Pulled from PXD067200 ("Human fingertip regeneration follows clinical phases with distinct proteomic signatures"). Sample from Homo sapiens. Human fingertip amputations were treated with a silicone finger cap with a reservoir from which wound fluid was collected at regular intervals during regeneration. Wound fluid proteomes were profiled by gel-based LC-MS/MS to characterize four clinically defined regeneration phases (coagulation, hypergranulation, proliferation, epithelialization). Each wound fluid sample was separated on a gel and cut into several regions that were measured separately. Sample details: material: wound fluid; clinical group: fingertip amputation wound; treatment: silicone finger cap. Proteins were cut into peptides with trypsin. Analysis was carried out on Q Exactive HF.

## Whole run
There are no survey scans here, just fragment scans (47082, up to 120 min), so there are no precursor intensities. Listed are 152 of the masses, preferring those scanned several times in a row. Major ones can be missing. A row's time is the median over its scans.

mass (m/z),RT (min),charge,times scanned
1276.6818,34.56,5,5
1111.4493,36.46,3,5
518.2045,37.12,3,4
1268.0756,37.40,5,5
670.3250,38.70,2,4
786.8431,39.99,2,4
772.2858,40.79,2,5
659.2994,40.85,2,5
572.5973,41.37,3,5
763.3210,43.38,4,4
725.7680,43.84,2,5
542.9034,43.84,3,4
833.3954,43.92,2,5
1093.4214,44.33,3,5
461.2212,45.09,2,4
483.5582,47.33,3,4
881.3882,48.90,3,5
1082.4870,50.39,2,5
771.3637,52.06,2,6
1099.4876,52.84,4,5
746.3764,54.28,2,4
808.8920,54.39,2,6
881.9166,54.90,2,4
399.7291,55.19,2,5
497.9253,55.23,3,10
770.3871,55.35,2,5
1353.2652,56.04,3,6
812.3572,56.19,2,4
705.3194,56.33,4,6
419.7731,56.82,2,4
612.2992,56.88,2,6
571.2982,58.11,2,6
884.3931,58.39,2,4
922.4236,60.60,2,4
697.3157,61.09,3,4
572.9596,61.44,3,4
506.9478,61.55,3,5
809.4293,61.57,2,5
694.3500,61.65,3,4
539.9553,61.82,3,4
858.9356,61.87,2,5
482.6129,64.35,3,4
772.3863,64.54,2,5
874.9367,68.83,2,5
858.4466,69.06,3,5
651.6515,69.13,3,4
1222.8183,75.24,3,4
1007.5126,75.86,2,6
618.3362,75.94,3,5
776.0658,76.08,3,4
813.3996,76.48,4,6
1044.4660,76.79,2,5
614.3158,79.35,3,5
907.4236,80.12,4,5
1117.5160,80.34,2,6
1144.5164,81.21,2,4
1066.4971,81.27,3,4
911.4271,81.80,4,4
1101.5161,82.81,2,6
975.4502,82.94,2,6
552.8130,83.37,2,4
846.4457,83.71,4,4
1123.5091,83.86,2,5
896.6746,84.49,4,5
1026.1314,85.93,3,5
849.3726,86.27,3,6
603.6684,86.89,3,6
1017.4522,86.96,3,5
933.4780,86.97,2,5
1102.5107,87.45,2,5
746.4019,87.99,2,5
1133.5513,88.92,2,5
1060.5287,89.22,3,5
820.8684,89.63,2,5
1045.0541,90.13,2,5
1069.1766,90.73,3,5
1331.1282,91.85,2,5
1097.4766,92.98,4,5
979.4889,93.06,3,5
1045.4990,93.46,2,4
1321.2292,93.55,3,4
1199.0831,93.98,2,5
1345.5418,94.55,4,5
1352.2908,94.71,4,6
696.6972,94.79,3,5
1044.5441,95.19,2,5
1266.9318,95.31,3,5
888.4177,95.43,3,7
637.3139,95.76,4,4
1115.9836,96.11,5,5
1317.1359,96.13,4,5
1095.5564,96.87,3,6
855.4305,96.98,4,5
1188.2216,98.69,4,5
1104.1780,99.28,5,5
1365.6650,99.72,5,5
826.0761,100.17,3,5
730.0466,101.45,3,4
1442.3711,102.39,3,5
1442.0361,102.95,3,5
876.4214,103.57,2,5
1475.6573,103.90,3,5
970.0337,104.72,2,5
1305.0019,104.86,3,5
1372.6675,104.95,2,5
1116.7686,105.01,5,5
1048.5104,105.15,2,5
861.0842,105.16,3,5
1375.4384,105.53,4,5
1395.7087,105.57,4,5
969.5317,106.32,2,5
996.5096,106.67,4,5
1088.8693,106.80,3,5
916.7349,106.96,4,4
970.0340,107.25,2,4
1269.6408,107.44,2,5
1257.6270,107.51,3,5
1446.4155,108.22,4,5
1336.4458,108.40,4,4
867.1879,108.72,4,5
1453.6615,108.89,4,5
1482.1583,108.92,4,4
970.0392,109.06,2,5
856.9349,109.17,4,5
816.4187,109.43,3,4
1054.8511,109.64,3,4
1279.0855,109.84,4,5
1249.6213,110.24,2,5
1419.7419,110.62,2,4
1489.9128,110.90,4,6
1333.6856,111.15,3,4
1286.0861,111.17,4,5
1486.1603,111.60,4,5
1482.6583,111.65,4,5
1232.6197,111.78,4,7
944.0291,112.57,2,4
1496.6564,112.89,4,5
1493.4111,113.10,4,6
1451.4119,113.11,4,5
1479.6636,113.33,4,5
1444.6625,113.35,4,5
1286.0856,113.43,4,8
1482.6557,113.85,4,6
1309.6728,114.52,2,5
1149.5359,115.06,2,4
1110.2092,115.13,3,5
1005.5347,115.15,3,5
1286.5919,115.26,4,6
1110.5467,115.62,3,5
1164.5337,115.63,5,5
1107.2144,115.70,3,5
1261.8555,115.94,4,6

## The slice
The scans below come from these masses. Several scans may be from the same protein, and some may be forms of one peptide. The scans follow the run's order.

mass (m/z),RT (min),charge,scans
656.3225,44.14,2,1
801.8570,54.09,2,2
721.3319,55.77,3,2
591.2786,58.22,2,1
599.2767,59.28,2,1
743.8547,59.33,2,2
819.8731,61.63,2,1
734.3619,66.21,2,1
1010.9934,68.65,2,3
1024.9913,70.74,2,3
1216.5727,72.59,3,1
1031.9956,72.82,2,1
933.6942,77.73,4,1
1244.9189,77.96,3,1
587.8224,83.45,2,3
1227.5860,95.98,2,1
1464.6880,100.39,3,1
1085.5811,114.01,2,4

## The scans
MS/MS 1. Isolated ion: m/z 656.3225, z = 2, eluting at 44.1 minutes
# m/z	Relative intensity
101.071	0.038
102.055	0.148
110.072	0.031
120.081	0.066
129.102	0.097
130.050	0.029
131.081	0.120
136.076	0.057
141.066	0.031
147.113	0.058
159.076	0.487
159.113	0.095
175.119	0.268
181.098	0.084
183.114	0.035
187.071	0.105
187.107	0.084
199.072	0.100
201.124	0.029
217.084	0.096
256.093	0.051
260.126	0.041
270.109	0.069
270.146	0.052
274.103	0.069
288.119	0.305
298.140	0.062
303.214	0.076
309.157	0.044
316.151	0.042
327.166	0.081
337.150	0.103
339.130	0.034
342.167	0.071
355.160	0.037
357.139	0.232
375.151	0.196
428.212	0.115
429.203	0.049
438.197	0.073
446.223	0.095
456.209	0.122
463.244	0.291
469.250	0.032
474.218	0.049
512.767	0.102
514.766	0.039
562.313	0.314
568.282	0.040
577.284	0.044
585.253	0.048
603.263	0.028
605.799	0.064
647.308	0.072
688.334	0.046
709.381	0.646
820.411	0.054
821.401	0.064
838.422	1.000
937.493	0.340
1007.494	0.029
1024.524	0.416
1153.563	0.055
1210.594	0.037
Possible peptides:
1. TGESVEFVC(cam)KR (prob. 99%)
Protein: Complement factor H (CFH, P08603)
Fragment matches: 102.055 = Imm-E; 120.081 = Imm-F; 131.081 = a2; 141.066 = b2-H2O; 159.076 = b2; 159.113 = int. SV-CO; 175.119 = y1; 187.071 = int. GE; 187.107 = int. SV; 199.072 = int. ES-H2O; 217.084 = int. ES; 256.093 = int. GES-H2O; 260.126 = a3; 270.109 = b3-H2O; 274.103 = int. GES; 288.119 = b3; 298.140 = int. ESV-H2O; 303.214 = y2; 316.151 = int. ESV; 357.139 = b4-H2O; 375.151 = b4; 446.223 = y3-NH3; 456.209 = b5-H2O; 463.244 = y3; 469.250 = y7++; 474.218 = b5; 512.767 = y8++; 562.313 = y4; 568.282 = y9-H2O++; 577.284 = y9++; 585.253 = b6-H2O; 603.263 = b6; 605.799 = y10++; 709.381 = y5; 820.411 = y6-H2O; 821.401 = y6-NH3; 838.422 = y6; 937.493 = y7; 1007.494 = y8-NH3; 1024.524 = y8; 1153.563 = y9; 1210.594 = y10

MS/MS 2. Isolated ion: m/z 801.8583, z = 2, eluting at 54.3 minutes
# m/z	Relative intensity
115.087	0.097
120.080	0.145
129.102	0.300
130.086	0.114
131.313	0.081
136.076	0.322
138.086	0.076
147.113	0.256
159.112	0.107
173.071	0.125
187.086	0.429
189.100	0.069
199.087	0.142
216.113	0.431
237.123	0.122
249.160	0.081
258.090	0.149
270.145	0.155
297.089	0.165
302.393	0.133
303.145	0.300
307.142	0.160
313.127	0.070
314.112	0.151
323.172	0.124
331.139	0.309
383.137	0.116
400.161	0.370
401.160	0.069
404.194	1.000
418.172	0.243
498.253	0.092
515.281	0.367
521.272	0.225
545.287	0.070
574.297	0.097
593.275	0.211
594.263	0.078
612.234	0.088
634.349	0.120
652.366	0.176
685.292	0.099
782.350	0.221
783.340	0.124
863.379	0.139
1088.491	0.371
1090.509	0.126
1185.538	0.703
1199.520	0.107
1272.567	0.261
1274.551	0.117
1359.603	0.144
Possible peptides:
1. (cam)-WSSPPQC(cam)EGLPC(cam)K (prob. 80%)
Protein: Complement factor H (CFH, P08603), if the peptide is right
Fragment matches: 129.102 = y1-H2O; 130.086 = y1-NH3; 147.113 = y1; 216.113 = a1; 258.090 = int. PC(cam); 303.145 = a2; 307.142 = y2; 313.127 = b2-H2O; 323.172 = int. PPQ; 331.139 = b2; 400.161 = b3-H2O; 404.194 = y3; 418.172 = b3; 574.297 = y5; 593.275 = y10++; 594.263 = b5-H2O; 685.292 = int. PQC(cam)EGL; 863.379 = y7; 1088.491 = y9; 1185.538 = y10; 1199.520 = b10; 1272.567 = y11; 1359.603 = y12

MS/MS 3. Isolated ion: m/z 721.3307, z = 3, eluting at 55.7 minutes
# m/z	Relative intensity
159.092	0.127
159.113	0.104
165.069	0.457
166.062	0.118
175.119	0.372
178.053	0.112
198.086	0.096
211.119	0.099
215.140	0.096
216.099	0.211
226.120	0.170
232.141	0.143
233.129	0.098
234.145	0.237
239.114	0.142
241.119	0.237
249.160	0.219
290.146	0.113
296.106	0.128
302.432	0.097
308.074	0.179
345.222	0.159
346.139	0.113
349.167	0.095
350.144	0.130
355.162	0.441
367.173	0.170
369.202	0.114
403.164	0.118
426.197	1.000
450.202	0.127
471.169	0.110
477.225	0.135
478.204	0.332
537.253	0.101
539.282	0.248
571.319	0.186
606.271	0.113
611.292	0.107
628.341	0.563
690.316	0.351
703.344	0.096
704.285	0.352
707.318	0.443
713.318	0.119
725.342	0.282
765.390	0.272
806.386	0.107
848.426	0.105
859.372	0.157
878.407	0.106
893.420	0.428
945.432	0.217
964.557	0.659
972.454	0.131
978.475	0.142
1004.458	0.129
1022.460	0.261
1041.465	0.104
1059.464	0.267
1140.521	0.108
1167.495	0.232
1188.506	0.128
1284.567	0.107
Possible peptides:
1. (+26)-VDNALQSGNSQESVTEQDSK (prob. 90%)
Protein: Immunoglobulin kappa light chain (P0DOX7) (or a close relative)
Fragment matches: 234.145 = y2; 241.119 = b2; 349.167 = y3; 355.162 = b3; 426.197 = b4; 477.225 = y4; 539.282 = b5; 606.271 = y5; 707.318 = y6; 806.386 = y7; 893.420 = y8; 1004.458 = y9-H2O; 1022.460 = y9; 1140.521 = b11

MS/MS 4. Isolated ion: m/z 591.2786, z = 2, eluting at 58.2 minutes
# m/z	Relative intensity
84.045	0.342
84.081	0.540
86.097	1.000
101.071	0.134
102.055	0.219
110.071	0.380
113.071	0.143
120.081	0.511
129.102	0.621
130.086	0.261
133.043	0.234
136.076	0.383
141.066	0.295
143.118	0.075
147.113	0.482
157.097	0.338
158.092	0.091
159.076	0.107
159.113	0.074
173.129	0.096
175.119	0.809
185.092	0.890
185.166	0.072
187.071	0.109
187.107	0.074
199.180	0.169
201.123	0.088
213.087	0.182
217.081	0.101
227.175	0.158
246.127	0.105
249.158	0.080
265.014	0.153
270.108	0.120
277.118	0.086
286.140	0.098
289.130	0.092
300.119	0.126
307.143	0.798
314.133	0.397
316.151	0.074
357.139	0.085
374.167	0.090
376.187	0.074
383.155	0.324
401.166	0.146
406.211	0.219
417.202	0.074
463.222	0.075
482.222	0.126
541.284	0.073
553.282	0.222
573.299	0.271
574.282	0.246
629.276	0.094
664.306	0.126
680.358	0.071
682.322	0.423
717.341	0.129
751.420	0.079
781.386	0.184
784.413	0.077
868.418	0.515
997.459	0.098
Possible peptides:
1. (+26)-TGESVEFVC(cam)K (prob. 85%)
Protein: Complement factor H (CFH, P08603)
Fragment matches: 84.045 = Imm-E-H2O; 84.081 = Imm-K-NH3; 102.055 = Imm-E; 120.081 = Imm-F; 129.102 = y1-H2O; 130.086 = y1-NH3; 133.043 = Imm-C(cam); 147.113 = y1; 157.097 = a2; 159.076 = int. GE-CO; 159.113 = int. SV-CO; 185.092 = b2; 187.071 = int. GE; 187.107 = int. SV; 217.081 = int. ES; 277.118 = int. EF; 286.140 = a3; 289.130 = y2-H2O; 307.143 = y2; 314.133 = b3; 316.151 = int. ESV; 376.187 = int. VEF; 383.155 = b4-H2O; 401.166 = b4; 406.211 = y3; 482.222 = b5-H2O; 553.282 = y4; 629.276 = b6; 664.306 = y5-H2O; 682.322 = y5; 781.386 = y6; 868.418 = y7; 997.459 = y8

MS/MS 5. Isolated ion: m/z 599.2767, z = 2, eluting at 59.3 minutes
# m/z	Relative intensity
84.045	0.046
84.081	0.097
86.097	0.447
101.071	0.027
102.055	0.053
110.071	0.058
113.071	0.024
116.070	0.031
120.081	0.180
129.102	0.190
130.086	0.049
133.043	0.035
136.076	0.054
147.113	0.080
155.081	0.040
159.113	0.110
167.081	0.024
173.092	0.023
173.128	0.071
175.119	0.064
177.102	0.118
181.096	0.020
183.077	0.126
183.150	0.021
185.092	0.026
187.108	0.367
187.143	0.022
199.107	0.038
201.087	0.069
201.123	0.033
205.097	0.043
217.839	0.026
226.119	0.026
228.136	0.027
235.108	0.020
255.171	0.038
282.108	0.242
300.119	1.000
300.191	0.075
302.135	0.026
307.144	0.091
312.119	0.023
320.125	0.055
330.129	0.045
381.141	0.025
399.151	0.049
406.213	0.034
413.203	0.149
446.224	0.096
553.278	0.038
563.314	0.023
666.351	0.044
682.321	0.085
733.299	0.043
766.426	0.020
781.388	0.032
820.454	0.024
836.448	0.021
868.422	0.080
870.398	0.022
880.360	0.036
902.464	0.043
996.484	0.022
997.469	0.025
Against scan 4, this peptide measures about 16.00 Da heavier. The peaks in common include that scan's y1, y2, y3, y4, y5, y6, y7 and y8. Moved by the same mass: scan 4's b2 to 201.087, b3 to 330.129.
Possible peptides:
1. (ac)-TGESVEFVC(cam)K (prob. 80%)
Protein: Complement factor H (CFH, P08603), if the peptide is right
Fragment matches: 84.045 = Imm-E-H2O; 84.081 = Imm-K-NH3; 102.055 = Imm-E; 116.070 = a1; 120.081 = Imm-F; 129.102 = y1-H2O; 130.086 = y1-NH3; 133.043 = Imm-C(cam); 147.113 = y1; 173.092 = a2; 183.077 = b2-H2O; 201.087 = b2; 302.135 = a3; 307.144 = y2; 312.119 = b3-H2O; 330.129 = b3; 399.151 = b4-H2O; 406.213 = y3; 553.278 = y4; 682.321 = y5; 781.388 = y6; 868.422 = y7; 997.469 = y8

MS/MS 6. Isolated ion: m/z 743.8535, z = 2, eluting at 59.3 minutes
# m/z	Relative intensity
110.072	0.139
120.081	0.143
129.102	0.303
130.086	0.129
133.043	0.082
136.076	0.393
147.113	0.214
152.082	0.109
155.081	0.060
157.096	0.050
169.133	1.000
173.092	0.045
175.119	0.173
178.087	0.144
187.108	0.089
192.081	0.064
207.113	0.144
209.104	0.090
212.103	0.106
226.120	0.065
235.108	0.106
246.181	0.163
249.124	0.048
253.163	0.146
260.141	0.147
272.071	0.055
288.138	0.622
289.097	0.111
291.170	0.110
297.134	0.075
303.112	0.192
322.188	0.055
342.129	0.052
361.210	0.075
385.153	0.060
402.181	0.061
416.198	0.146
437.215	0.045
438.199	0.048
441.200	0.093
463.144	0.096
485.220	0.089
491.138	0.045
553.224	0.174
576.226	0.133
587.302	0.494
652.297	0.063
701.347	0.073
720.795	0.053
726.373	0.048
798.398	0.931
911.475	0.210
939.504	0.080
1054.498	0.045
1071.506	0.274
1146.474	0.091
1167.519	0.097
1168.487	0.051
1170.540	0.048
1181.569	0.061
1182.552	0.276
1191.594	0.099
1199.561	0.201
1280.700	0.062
Possible peptides:
1. (carb)-LMQC(cam)LPNPEDVK (prob. 85%)
Protein: C4b-binding protein alpha chain (C4BPA, P04003)
Fragment matches: 129.102 = a1; 130.086 = y1-NH3; 133.043 = Imm-C(cam); 147.113 = y1; 157.096 = b1; 212.103 = int. PN; 246.181 = y2; 260.141 = a2; 288.138 = b2; 289.097 = int. QC(cam); 342.129 = int. PED; 361.210 = y3; 402.181 = int. QC(cam)L; 416.198 = b3; 438.199 = int. PNPE; 441.200 = int. PEDV; 485.220 = int. C(cam)LPN; 553.224 = int. PNPED; 576.226 = b4; 587.302 = y5; 652.297 = int. PNPEDV; 701.347 = y6; 798.398 = y7; 911.475 = y8; 1054.498 = y9-NH3; 1071.506 = y9; 1181.569 = y10-H2O; 1182.552 = y10-NH3; 1199.561 = y10

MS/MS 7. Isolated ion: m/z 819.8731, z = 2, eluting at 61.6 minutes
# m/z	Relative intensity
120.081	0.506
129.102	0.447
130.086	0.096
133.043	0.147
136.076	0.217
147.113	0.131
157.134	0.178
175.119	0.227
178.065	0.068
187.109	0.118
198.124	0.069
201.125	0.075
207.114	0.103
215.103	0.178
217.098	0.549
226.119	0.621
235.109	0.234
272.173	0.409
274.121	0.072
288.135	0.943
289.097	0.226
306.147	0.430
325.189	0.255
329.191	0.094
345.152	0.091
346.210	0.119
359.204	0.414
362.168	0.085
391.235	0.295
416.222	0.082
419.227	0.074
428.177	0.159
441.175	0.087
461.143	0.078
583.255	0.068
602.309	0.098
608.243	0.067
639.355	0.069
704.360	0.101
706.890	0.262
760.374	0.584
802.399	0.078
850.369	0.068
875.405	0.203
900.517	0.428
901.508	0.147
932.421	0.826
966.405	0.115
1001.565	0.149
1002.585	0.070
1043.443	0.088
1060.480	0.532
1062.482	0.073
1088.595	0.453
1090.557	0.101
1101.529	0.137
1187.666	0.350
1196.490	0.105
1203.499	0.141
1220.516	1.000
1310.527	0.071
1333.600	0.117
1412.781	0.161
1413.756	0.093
Possible peptides: unidentified

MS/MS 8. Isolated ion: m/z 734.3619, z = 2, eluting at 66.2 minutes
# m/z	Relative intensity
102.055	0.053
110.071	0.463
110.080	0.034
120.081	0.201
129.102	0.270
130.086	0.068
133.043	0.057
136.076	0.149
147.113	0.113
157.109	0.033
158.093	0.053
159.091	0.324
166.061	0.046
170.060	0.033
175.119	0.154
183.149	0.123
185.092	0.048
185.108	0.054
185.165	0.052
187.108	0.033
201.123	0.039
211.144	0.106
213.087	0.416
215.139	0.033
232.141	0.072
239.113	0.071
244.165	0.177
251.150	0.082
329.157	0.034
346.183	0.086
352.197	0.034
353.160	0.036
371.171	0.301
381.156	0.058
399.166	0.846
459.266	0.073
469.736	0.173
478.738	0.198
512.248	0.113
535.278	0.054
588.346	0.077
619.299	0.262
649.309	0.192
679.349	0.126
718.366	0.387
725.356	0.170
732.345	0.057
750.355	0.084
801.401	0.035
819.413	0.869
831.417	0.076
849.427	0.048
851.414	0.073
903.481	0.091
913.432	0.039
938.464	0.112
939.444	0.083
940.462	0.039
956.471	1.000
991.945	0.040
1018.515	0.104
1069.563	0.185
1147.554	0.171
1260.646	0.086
Possible peptides:
1. (+26)-EGWIHTVC(cam)INGR (prob. 90%)
Protein: Complement factor H (CFH, P08603)
Fragment matches: 102.055 = Imm-E; 110.071 = Imm-H; 133.043 = Imm-C(cam); 157.109 = y1-H2O; 158.093 = y1-NH3; 159.091 = Imm-W; 175.119 = y1; 185.092 = a2; 201.123 = int. TV; 213.087 = b2; 232.141 = y2; 239.113 = int. HT; 251.150 = int. IH; 329.157 = y3-NH3; 346.183 = y3; 352.197 = int. IHT; 371.171 = a3; 381.156 = b3-H2O; 399.166 = b3; 459.266 = y4; 469.736 = y8-H2O++; 478.738 = y8++; 512.248 = b4; 535.278 = y9++; 619.299 = y5; 649.309 = b5; 718.366 = y6; 725.356 = p-H2O++; 732.345 = b6-H2O; 750.355 = b6; 801.401 = y7-H2O; 819.413 = y7; 831.417 = b7-H2O; 849.427 = b7; 938.464 = y8-H2O; 939.444 = y8-NH3; 956.471 = y8; 1069.563 = y9

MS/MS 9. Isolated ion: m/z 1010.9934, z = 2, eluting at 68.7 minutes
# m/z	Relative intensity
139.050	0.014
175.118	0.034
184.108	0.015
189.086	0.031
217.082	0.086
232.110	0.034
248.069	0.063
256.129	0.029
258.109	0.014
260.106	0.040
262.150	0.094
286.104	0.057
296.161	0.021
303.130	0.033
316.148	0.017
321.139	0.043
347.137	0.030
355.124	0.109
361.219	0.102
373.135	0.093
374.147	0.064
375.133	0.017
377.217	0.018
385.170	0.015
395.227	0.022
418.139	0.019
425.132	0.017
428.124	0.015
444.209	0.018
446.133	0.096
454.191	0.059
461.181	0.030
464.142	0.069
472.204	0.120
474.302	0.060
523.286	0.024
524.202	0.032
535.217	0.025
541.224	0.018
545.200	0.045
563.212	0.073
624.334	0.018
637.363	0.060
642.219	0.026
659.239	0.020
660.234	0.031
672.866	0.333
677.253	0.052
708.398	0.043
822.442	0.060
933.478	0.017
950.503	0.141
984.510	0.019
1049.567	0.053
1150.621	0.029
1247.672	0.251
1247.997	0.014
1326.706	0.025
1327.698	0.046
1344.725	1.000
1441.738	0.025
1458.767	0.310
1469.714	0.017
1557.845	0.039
Possible peptides:
1. DTSC(cam)VNPPTVQNAYIVSR (prob. 99%)
Protein: Complement factor H (CFH, P08603)
Fragment matches: 175.118 = y1; 189.086 = a2; 217.082 = b2; 232.110 = int. C(cam)V-CO; 248.069 = int. SC(cam); 260.106 = int. C(cam)V; 262.150 = y2; 286.104 = b3-H2O; 296.161 = int. PPT; 347.137 = int. SC(cam)V; 361.219 = y3; 374.147 = int. C(cam)VN; 395.227 = int. PPTV; 446.133 = b4-H2O; 461.181 = int. SC(cam)VN; 464.142 = b4; 474.302 = y4; 523.286 = int. PPTVQ; 535.217 = a5; 545.200 = b5-H2O; 563.212 = b5; 624.334 = y11++; 637.363 = y5; 659.239 = b6-H2O; 660.234 = b6-NH3; 672.866 = y12++; 677.253 = b6; 708.398 = y6; 822.442 = y7; 933.478 = y8-NH3; 950.503 = y8; 1049.567 = y9; 1150.621 = y10; 1247.672 = y11; 1326.706 = y12-H2O; 1327.698 = y12-NH3; 1344.725 = y12; 1441.738 = y13-NH3; 1458.767 = y13; 1557.845 = y14

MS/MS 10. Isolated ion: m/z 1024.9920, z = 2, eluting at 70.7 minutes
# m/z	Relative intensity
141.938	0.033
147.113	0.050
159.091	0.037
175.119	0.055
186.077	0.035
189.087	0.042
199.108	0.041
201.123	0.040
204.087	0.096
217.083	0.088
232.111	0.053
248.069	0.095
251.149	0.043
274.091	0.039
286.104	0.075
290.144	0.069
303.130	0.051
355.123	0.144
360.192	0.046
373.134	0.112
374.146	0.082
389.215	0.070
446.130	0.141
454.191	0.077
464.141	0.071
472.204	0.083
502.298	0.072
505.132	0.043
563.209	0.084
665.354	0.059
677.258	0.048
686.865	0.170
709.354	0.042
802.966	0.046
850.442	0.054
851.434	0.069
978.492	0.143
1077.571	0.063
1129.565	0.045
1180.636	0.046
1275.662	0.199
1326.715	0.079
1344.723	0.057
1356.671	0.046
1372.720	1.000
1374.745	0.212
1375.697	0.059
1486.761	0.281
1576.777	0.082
Relative to scan 9, this peptide measures about 28.00 Da heavier. Shared peaks include scan 9's b2, b4, b5, b6 and y1. Moved by the same mass: that scan's y2 to 290.144, y3 to 389.215, y4 to 502.298, y5 to 665.354, y7 to 850.442.
Possible peptides:
1. DTSC(cam)VNPPTVQNAYIVS(fo)R (prob. 90%)
Protein: Complement factor H (CFH, P08603)
Fragment matches: 175.119 = y1; 189.087 = a2; 199.108 = int. PT; 201.123 = int. TV; 217.083 = b2; 248.069 = int. SC(cam); 286.104 = b3-H2O; 290.144 = y2; 374.146 = int. C(cam)VN; 389.215 = y3; 446.130 = b4-H2O; 464.141 = b4; 502.298 = y4; 563.209 = b5; 665.354 = y5; 677.258 = b6; 686.865 = y12++; 850.442 = y7; 978.492 = y8; 1077.571 = y9; 1275.662 = y11; 1372.720 = y12; 1486.761 = y13

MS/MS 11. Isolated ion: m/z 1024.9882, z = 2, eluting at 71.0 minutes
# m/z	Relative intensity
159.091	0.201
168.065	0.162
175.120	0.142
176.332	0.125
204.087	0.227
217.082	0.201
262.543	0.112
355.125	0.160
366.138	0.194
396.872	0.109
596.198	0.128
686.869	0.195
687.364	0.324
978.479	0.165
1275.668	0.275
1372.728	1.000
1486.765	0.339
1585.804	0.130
Possible peptides:
1. DTSC(cam)VNPPTVQNAYIVS(fo)R (prob. 20%)
2. DTSC(cam)VNPPT(fo)VQNAYIVSR (prob. 15%)
The site of the modification is ambiguous.
Protein: Complement factor H (CFH, P08603), if the peptide is right
Fragment matches (best match): 175.120 = y1; 217.082 = b2; 686.869 = y12++; 1275.668 = y11; 1372.728 = y12; 1486.765 = y13; 1585.804 = y14

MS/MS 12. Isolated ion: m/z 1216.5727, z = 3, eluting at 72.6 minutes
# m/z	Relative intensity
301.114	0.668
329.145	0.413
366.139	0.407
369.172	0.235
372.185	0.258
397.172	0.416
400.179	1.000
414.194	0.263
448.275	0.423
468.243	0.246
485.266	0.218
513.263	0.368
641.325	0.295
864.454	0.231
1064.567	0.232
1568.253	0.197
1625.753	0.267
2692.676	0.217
Possible peptides:
1. VDNALQSGNSQESVTEQDSKDSTYSLSS(fo)TLTLSK (prob. 15%)
2. VDNALQSGNSQESVTEQDSKDSTYSLS(fo)STLTLSK (prob. 15%)
3. VDNALQSGNSQESVTEQDSKDSTYSLSST(fo)LTLSK (prob. 10%)
The site of the modification is ambiguous.
Protein: Immunoglobulin kappa light chain (P0DOX7) (or a close relative), if the peptide is right
Fragment matches (best match): 301.114 = int. DNA; 329.145 = b3; 372.185 = a4; 400.179 = b4; 414.194 = int. DNAL; 448.275 = y4; 485.266 = a5; 513.263 = b5; 641.325 = b6; 864.454 = y8; 1064.567 = y10; 1568.253 = y29++

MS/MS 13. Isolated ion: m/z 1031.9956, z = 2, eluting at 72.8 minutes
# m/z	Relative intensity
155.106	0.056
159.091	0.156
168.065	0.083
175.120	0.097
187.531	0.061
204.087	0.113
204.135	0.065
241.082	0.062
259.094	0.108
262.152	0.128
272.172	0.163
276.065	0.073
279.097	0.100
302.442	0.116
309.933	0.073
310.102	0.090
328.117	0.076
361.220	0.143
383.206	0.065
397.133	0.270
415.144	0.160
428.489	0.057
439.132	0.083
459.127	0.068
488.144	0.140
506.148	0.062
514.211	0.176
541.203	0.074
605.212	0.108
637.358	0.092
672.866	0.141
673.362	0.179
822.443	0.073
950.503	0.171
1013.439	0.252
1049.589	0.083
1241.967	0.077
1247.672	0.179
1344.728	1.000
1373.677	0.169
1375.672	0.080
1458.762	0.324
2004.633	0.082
Compared with scan 9, the neutral mass is about 42.00 Da heavier. The peaks in common include that scan's y5, y7, y8, y9, y11, y12, y12++ and y13. Shifted by that mass: that scan's b2 to 259.094, b4 to 506.148, b5 to 605.212.
Possible peptides:
1. (ac)-DTSC(cam)VNPPTVQNAYIVSR (prob. 85%)
Protein: Complement factor H (CFH, P08603)
Fragment matches: 175.120 = y1; 241.082 = b2-H2O; 259.094 = b2; 262.152 = y2; 328.117 = b3-H2O; 361.220 = y3; 488.144 = b4-H2O; 506.148 = b4; 605.212 = b5; 637.358 = y5; 672.866 = y12++; 673.362 = y12++ isotope; 822.443 = y7; 950.503 = y8; 1049.589 = y9; 1247.672 = y11; 1344.728 = y12; 1458.762 = y13

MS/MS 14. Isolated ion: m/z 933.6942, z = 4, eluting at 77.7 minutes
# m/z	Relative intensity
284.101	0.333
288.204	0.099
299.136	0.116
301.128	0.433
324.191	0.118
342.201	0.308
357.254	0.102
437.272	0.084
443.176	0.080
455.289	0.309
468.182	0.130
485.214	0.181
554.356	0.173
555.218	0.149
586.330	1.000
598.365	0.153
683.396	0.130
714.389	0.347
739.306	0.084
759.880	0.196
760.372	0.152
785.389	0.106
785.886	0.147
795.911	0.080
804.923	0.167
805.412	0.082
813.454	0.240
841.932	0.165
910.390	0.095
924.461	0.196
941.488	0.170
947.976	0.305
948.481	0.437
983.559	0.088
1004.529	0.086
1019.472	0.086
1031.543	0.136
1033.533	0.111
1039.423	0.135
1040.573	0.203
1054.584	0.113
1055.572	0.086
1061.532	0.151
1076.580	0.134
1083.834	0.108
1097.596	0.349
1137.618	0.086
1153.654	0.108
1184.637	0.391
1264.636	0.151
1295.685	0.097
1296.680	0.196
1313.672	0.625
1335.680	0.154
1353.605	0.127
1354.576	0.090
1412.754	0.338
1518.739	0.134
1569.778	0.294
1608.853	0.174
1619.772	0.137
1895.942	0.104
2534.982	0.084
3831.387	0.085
Possible peptides:
1. WNPSPPAC(cam)EPNSC(cam)INLPDIPHASWETYPRPTK (prob. 90%)
Protein: C4b-binding protein alpha chain (C4BPA, P04003)
Fragment matches: 284.101 = b2-NH3; 299.136 = int. NPS; 301.128 = b2; 468.182 = b4-NH3; 485.214 = b4; 598.365 = y5; 785.389 = y13++; 785.886 = y13++ isotope; 841.932 = y14++; 910.390 = b8; 947.976 = y16++; 948.481 = y16++ isotope; 1004.529 = y17++; 1039.423 = b9; 1061.532 = y18++; 1264.636 = y10; 1335.680 = y11; 1569.778 = y13

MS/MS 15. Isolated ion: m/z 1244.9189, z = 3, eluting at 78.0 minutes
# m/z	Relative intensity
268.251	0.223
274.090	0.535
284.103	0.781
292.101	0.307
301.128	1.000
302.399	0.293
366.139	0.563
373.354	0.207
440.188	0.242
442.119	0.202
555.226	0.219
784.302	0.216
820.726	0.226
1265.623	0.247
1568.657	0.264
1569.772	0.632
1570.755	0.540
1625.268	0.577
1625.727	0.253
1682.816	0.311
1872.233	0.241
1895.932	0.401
Possible peptides:
1. WNPSPPAC(cam)EPNSC(cam)INLPDIPHASWETYPRPTK isolated at M+1 (prob. 35%)
Protein: C4b-binding protein alpha chain (C4BPA, P04003), if the peptide is right
Fragment matches: 284.103 = b2-NH3; 301.128 = b2; 555.226 = int. PPAC(cam)E; 1569.772 = y13

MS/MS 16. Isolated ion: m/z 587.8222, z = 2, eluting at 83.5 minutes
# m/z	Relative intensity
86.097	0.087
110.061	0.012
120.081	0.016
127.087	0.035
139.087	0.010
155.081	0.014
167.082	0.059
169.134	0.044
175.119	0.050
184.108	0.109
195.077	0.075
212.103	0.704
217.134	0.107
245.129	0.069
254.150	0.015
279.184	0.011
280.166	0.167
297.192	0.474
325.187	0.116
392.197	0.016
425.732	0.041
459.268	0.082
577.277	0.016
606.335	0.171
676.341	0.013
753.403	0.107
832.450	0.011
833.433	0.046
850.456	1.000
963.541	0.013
Possible peptides:
1. GGPLRDYQIR (prob. 75%)
Protein: SWI/SNF-related matrix-associated actin-dependent regulator of chromatin subfamily A member 1 (SMARCA1, P28370), if the peptide is right
Fragment matches: 86.097 = Imm-L/I; 127.087 = int. GP-CO; 155.081 = int. GP; 175.119 = y1; 184.108 = a3; 212.103 = b3; 297.192 = a4; 325.187 = b4; 425.732 = y6++; 676.341 = y5-H2O; 832.450 = y6-H2O; 833.433 = y6-NH3; 850.456 = y6; 963.541 = y7

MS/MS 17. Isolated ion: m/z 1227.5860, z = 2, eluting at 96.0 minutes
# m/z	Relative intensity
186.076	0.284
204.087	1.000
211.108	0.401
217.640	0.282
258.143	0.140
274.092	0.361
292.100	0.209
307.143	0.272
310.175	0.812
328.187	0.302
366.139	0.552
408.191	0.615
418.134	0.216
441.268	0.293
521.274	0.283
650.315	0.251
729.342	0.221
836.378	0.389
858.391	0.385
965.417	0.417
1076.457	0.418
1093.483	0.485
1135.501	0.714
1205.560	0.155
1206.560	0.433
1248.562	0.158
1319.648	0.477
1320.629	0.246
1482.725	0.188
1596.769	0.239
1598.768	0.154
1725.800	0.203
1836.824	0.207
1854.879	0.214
Possible peptides:
1. (ac)-VSVLC(cam)QENYLIQEGEEITC(cam)K (prob. 85%)
Protein: Complement factor H (CFH, P08603)
Fragment matches: 211.108 = b2-H2O; 307.143 = y2; 310.175 = b3-H2O; 328.187 = b3; 408.191 = y3; 441.268 = b4; 521.274 = y4; 650.315 = y5; 836.378 = y7; 858.391 = b7; 965.417 = y8; 1076.457 = y9-NH3; 1093.483 = y9; 1135.501 = b9; 1206.560 = y10; 1319.648 = y11; 1482.725 = y12; 1596.769 = y13; 1725.800 = y14; 1836.824 = y15-NH3

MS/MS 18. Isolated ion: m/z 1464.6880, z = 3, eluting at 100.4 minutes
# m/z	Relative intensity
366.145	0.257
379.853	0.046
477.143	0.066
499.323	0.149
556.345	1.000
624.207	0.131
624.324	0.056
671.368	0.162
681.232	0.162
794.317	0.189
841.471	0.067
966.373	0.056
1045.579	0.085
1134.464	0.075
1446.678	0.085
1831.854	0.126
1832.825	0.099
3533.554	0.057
Possible peptides:
1. SPPEISHGVVAHM(ox)SDSYQYGEEVTYKC(cam)FEGFGIDGPAIAK isolated at M+3 (prob. 50%)
Protein: Complement factor H (CFH, P08603), if the peptide is right
Fragment matches: 499.323 = y5; 556.345 = y6; 671.368 = y7; 841.471 = y9; 1045.579 = y11

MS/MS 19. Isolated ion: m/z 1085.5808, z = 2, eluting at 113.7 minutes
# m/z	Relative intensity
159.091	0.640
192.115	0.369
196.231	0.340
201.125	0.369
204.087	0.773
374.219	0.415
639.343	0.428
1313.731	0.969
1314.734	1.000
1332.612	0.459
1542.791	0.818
Possible peptides: not identified

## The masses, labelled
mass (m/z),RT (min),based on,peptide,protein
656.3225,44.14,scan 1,TGESVEFVC(cam)KR,CFH
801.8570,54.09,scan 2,(cam)-WSSPPQC(cam)EGLPC(cam)K (uncertain),"CFH, if the peptide is right"
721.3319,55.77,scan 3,(+26)-VDNALQSGNSQESVTEQDSK,Immunoglobulin kappa light chain (P0DOX7) (or a close relative)
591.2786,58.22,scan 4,(+26)-TGESVEFVC(cam)K,CFH
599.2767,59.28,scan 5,(ac)-TGESVEFVC(cam)K (uncertain),"CFH, if the peptide is right"
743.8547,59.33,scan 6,(carb)-LMQC(cam)LPNPEDVK,C4BPA
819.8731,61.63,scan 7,unknown,-
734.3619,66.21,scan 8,(+26)-EGWIHTVC(cam)INGR,CFH
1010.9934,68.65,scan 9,DTSC(cam)VNPPTVQNAYIVSR,CFH
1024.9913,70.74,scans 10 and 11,DTSC(cam)VNPPTVQNAYIVS(fo)R,CFH
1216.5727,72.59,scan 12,VDNALQSGNSQESVTEQDSKDSTYSLSS(fo)TLTLSK (only a guess),"Immunoglobulin kappa light chain (P0DOX7) (or a close relative), if the peptide is right"
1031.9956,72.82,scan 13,(ac)-DTSC(cam)VNPPTVQNAYIVSR,CFH
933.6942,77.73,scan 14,WNPSPPAC(cam)EPNSC(cam)INLPDIPHASWETYPRPTK,C4BPA
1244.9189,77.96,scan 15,WNPSPPAC(cam)EPNSC(cam)INLPDIPHASWETYPRPTK isolated at M+1 (only a guess),"C4BPA, if the peptide is right"
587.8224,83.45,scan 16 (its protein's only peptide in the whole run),GGPLRDYQIR (uncertain),"SMARCA1, if the peptide is right (rests on one peptide)"
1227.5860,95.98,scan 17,(ac)-VSVLC(cam)QENYLIQEGEEITC(cam)K,CFH
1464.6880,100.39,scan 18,SPPEISHGVVAHM(ox)SDSYQYGEEVTYKC(cam)FEGFGIDGPAIAK isolated at M+3 (only a guess),"CFH, if the peptide is right"
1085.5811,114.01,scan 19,unknown,-

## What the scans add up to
- Scans 1, 4, 8, 9, 10, 13 and 17: 5 peptides of Complement factor H (CFH, P08603). These scans cover residues 785-796, 835-854, 1045-1062 and 1193-1203 of its 1231 residues. Scans 2, 5, 11 and 18 may belong here too.
- Scans 6 and 14: 2 peptides of C4b-binding protein alpha chain (C4BPA, P04003). These scans cover residues 287-318 and 555-566 of its 597 residues. Scan 15 may belong here too.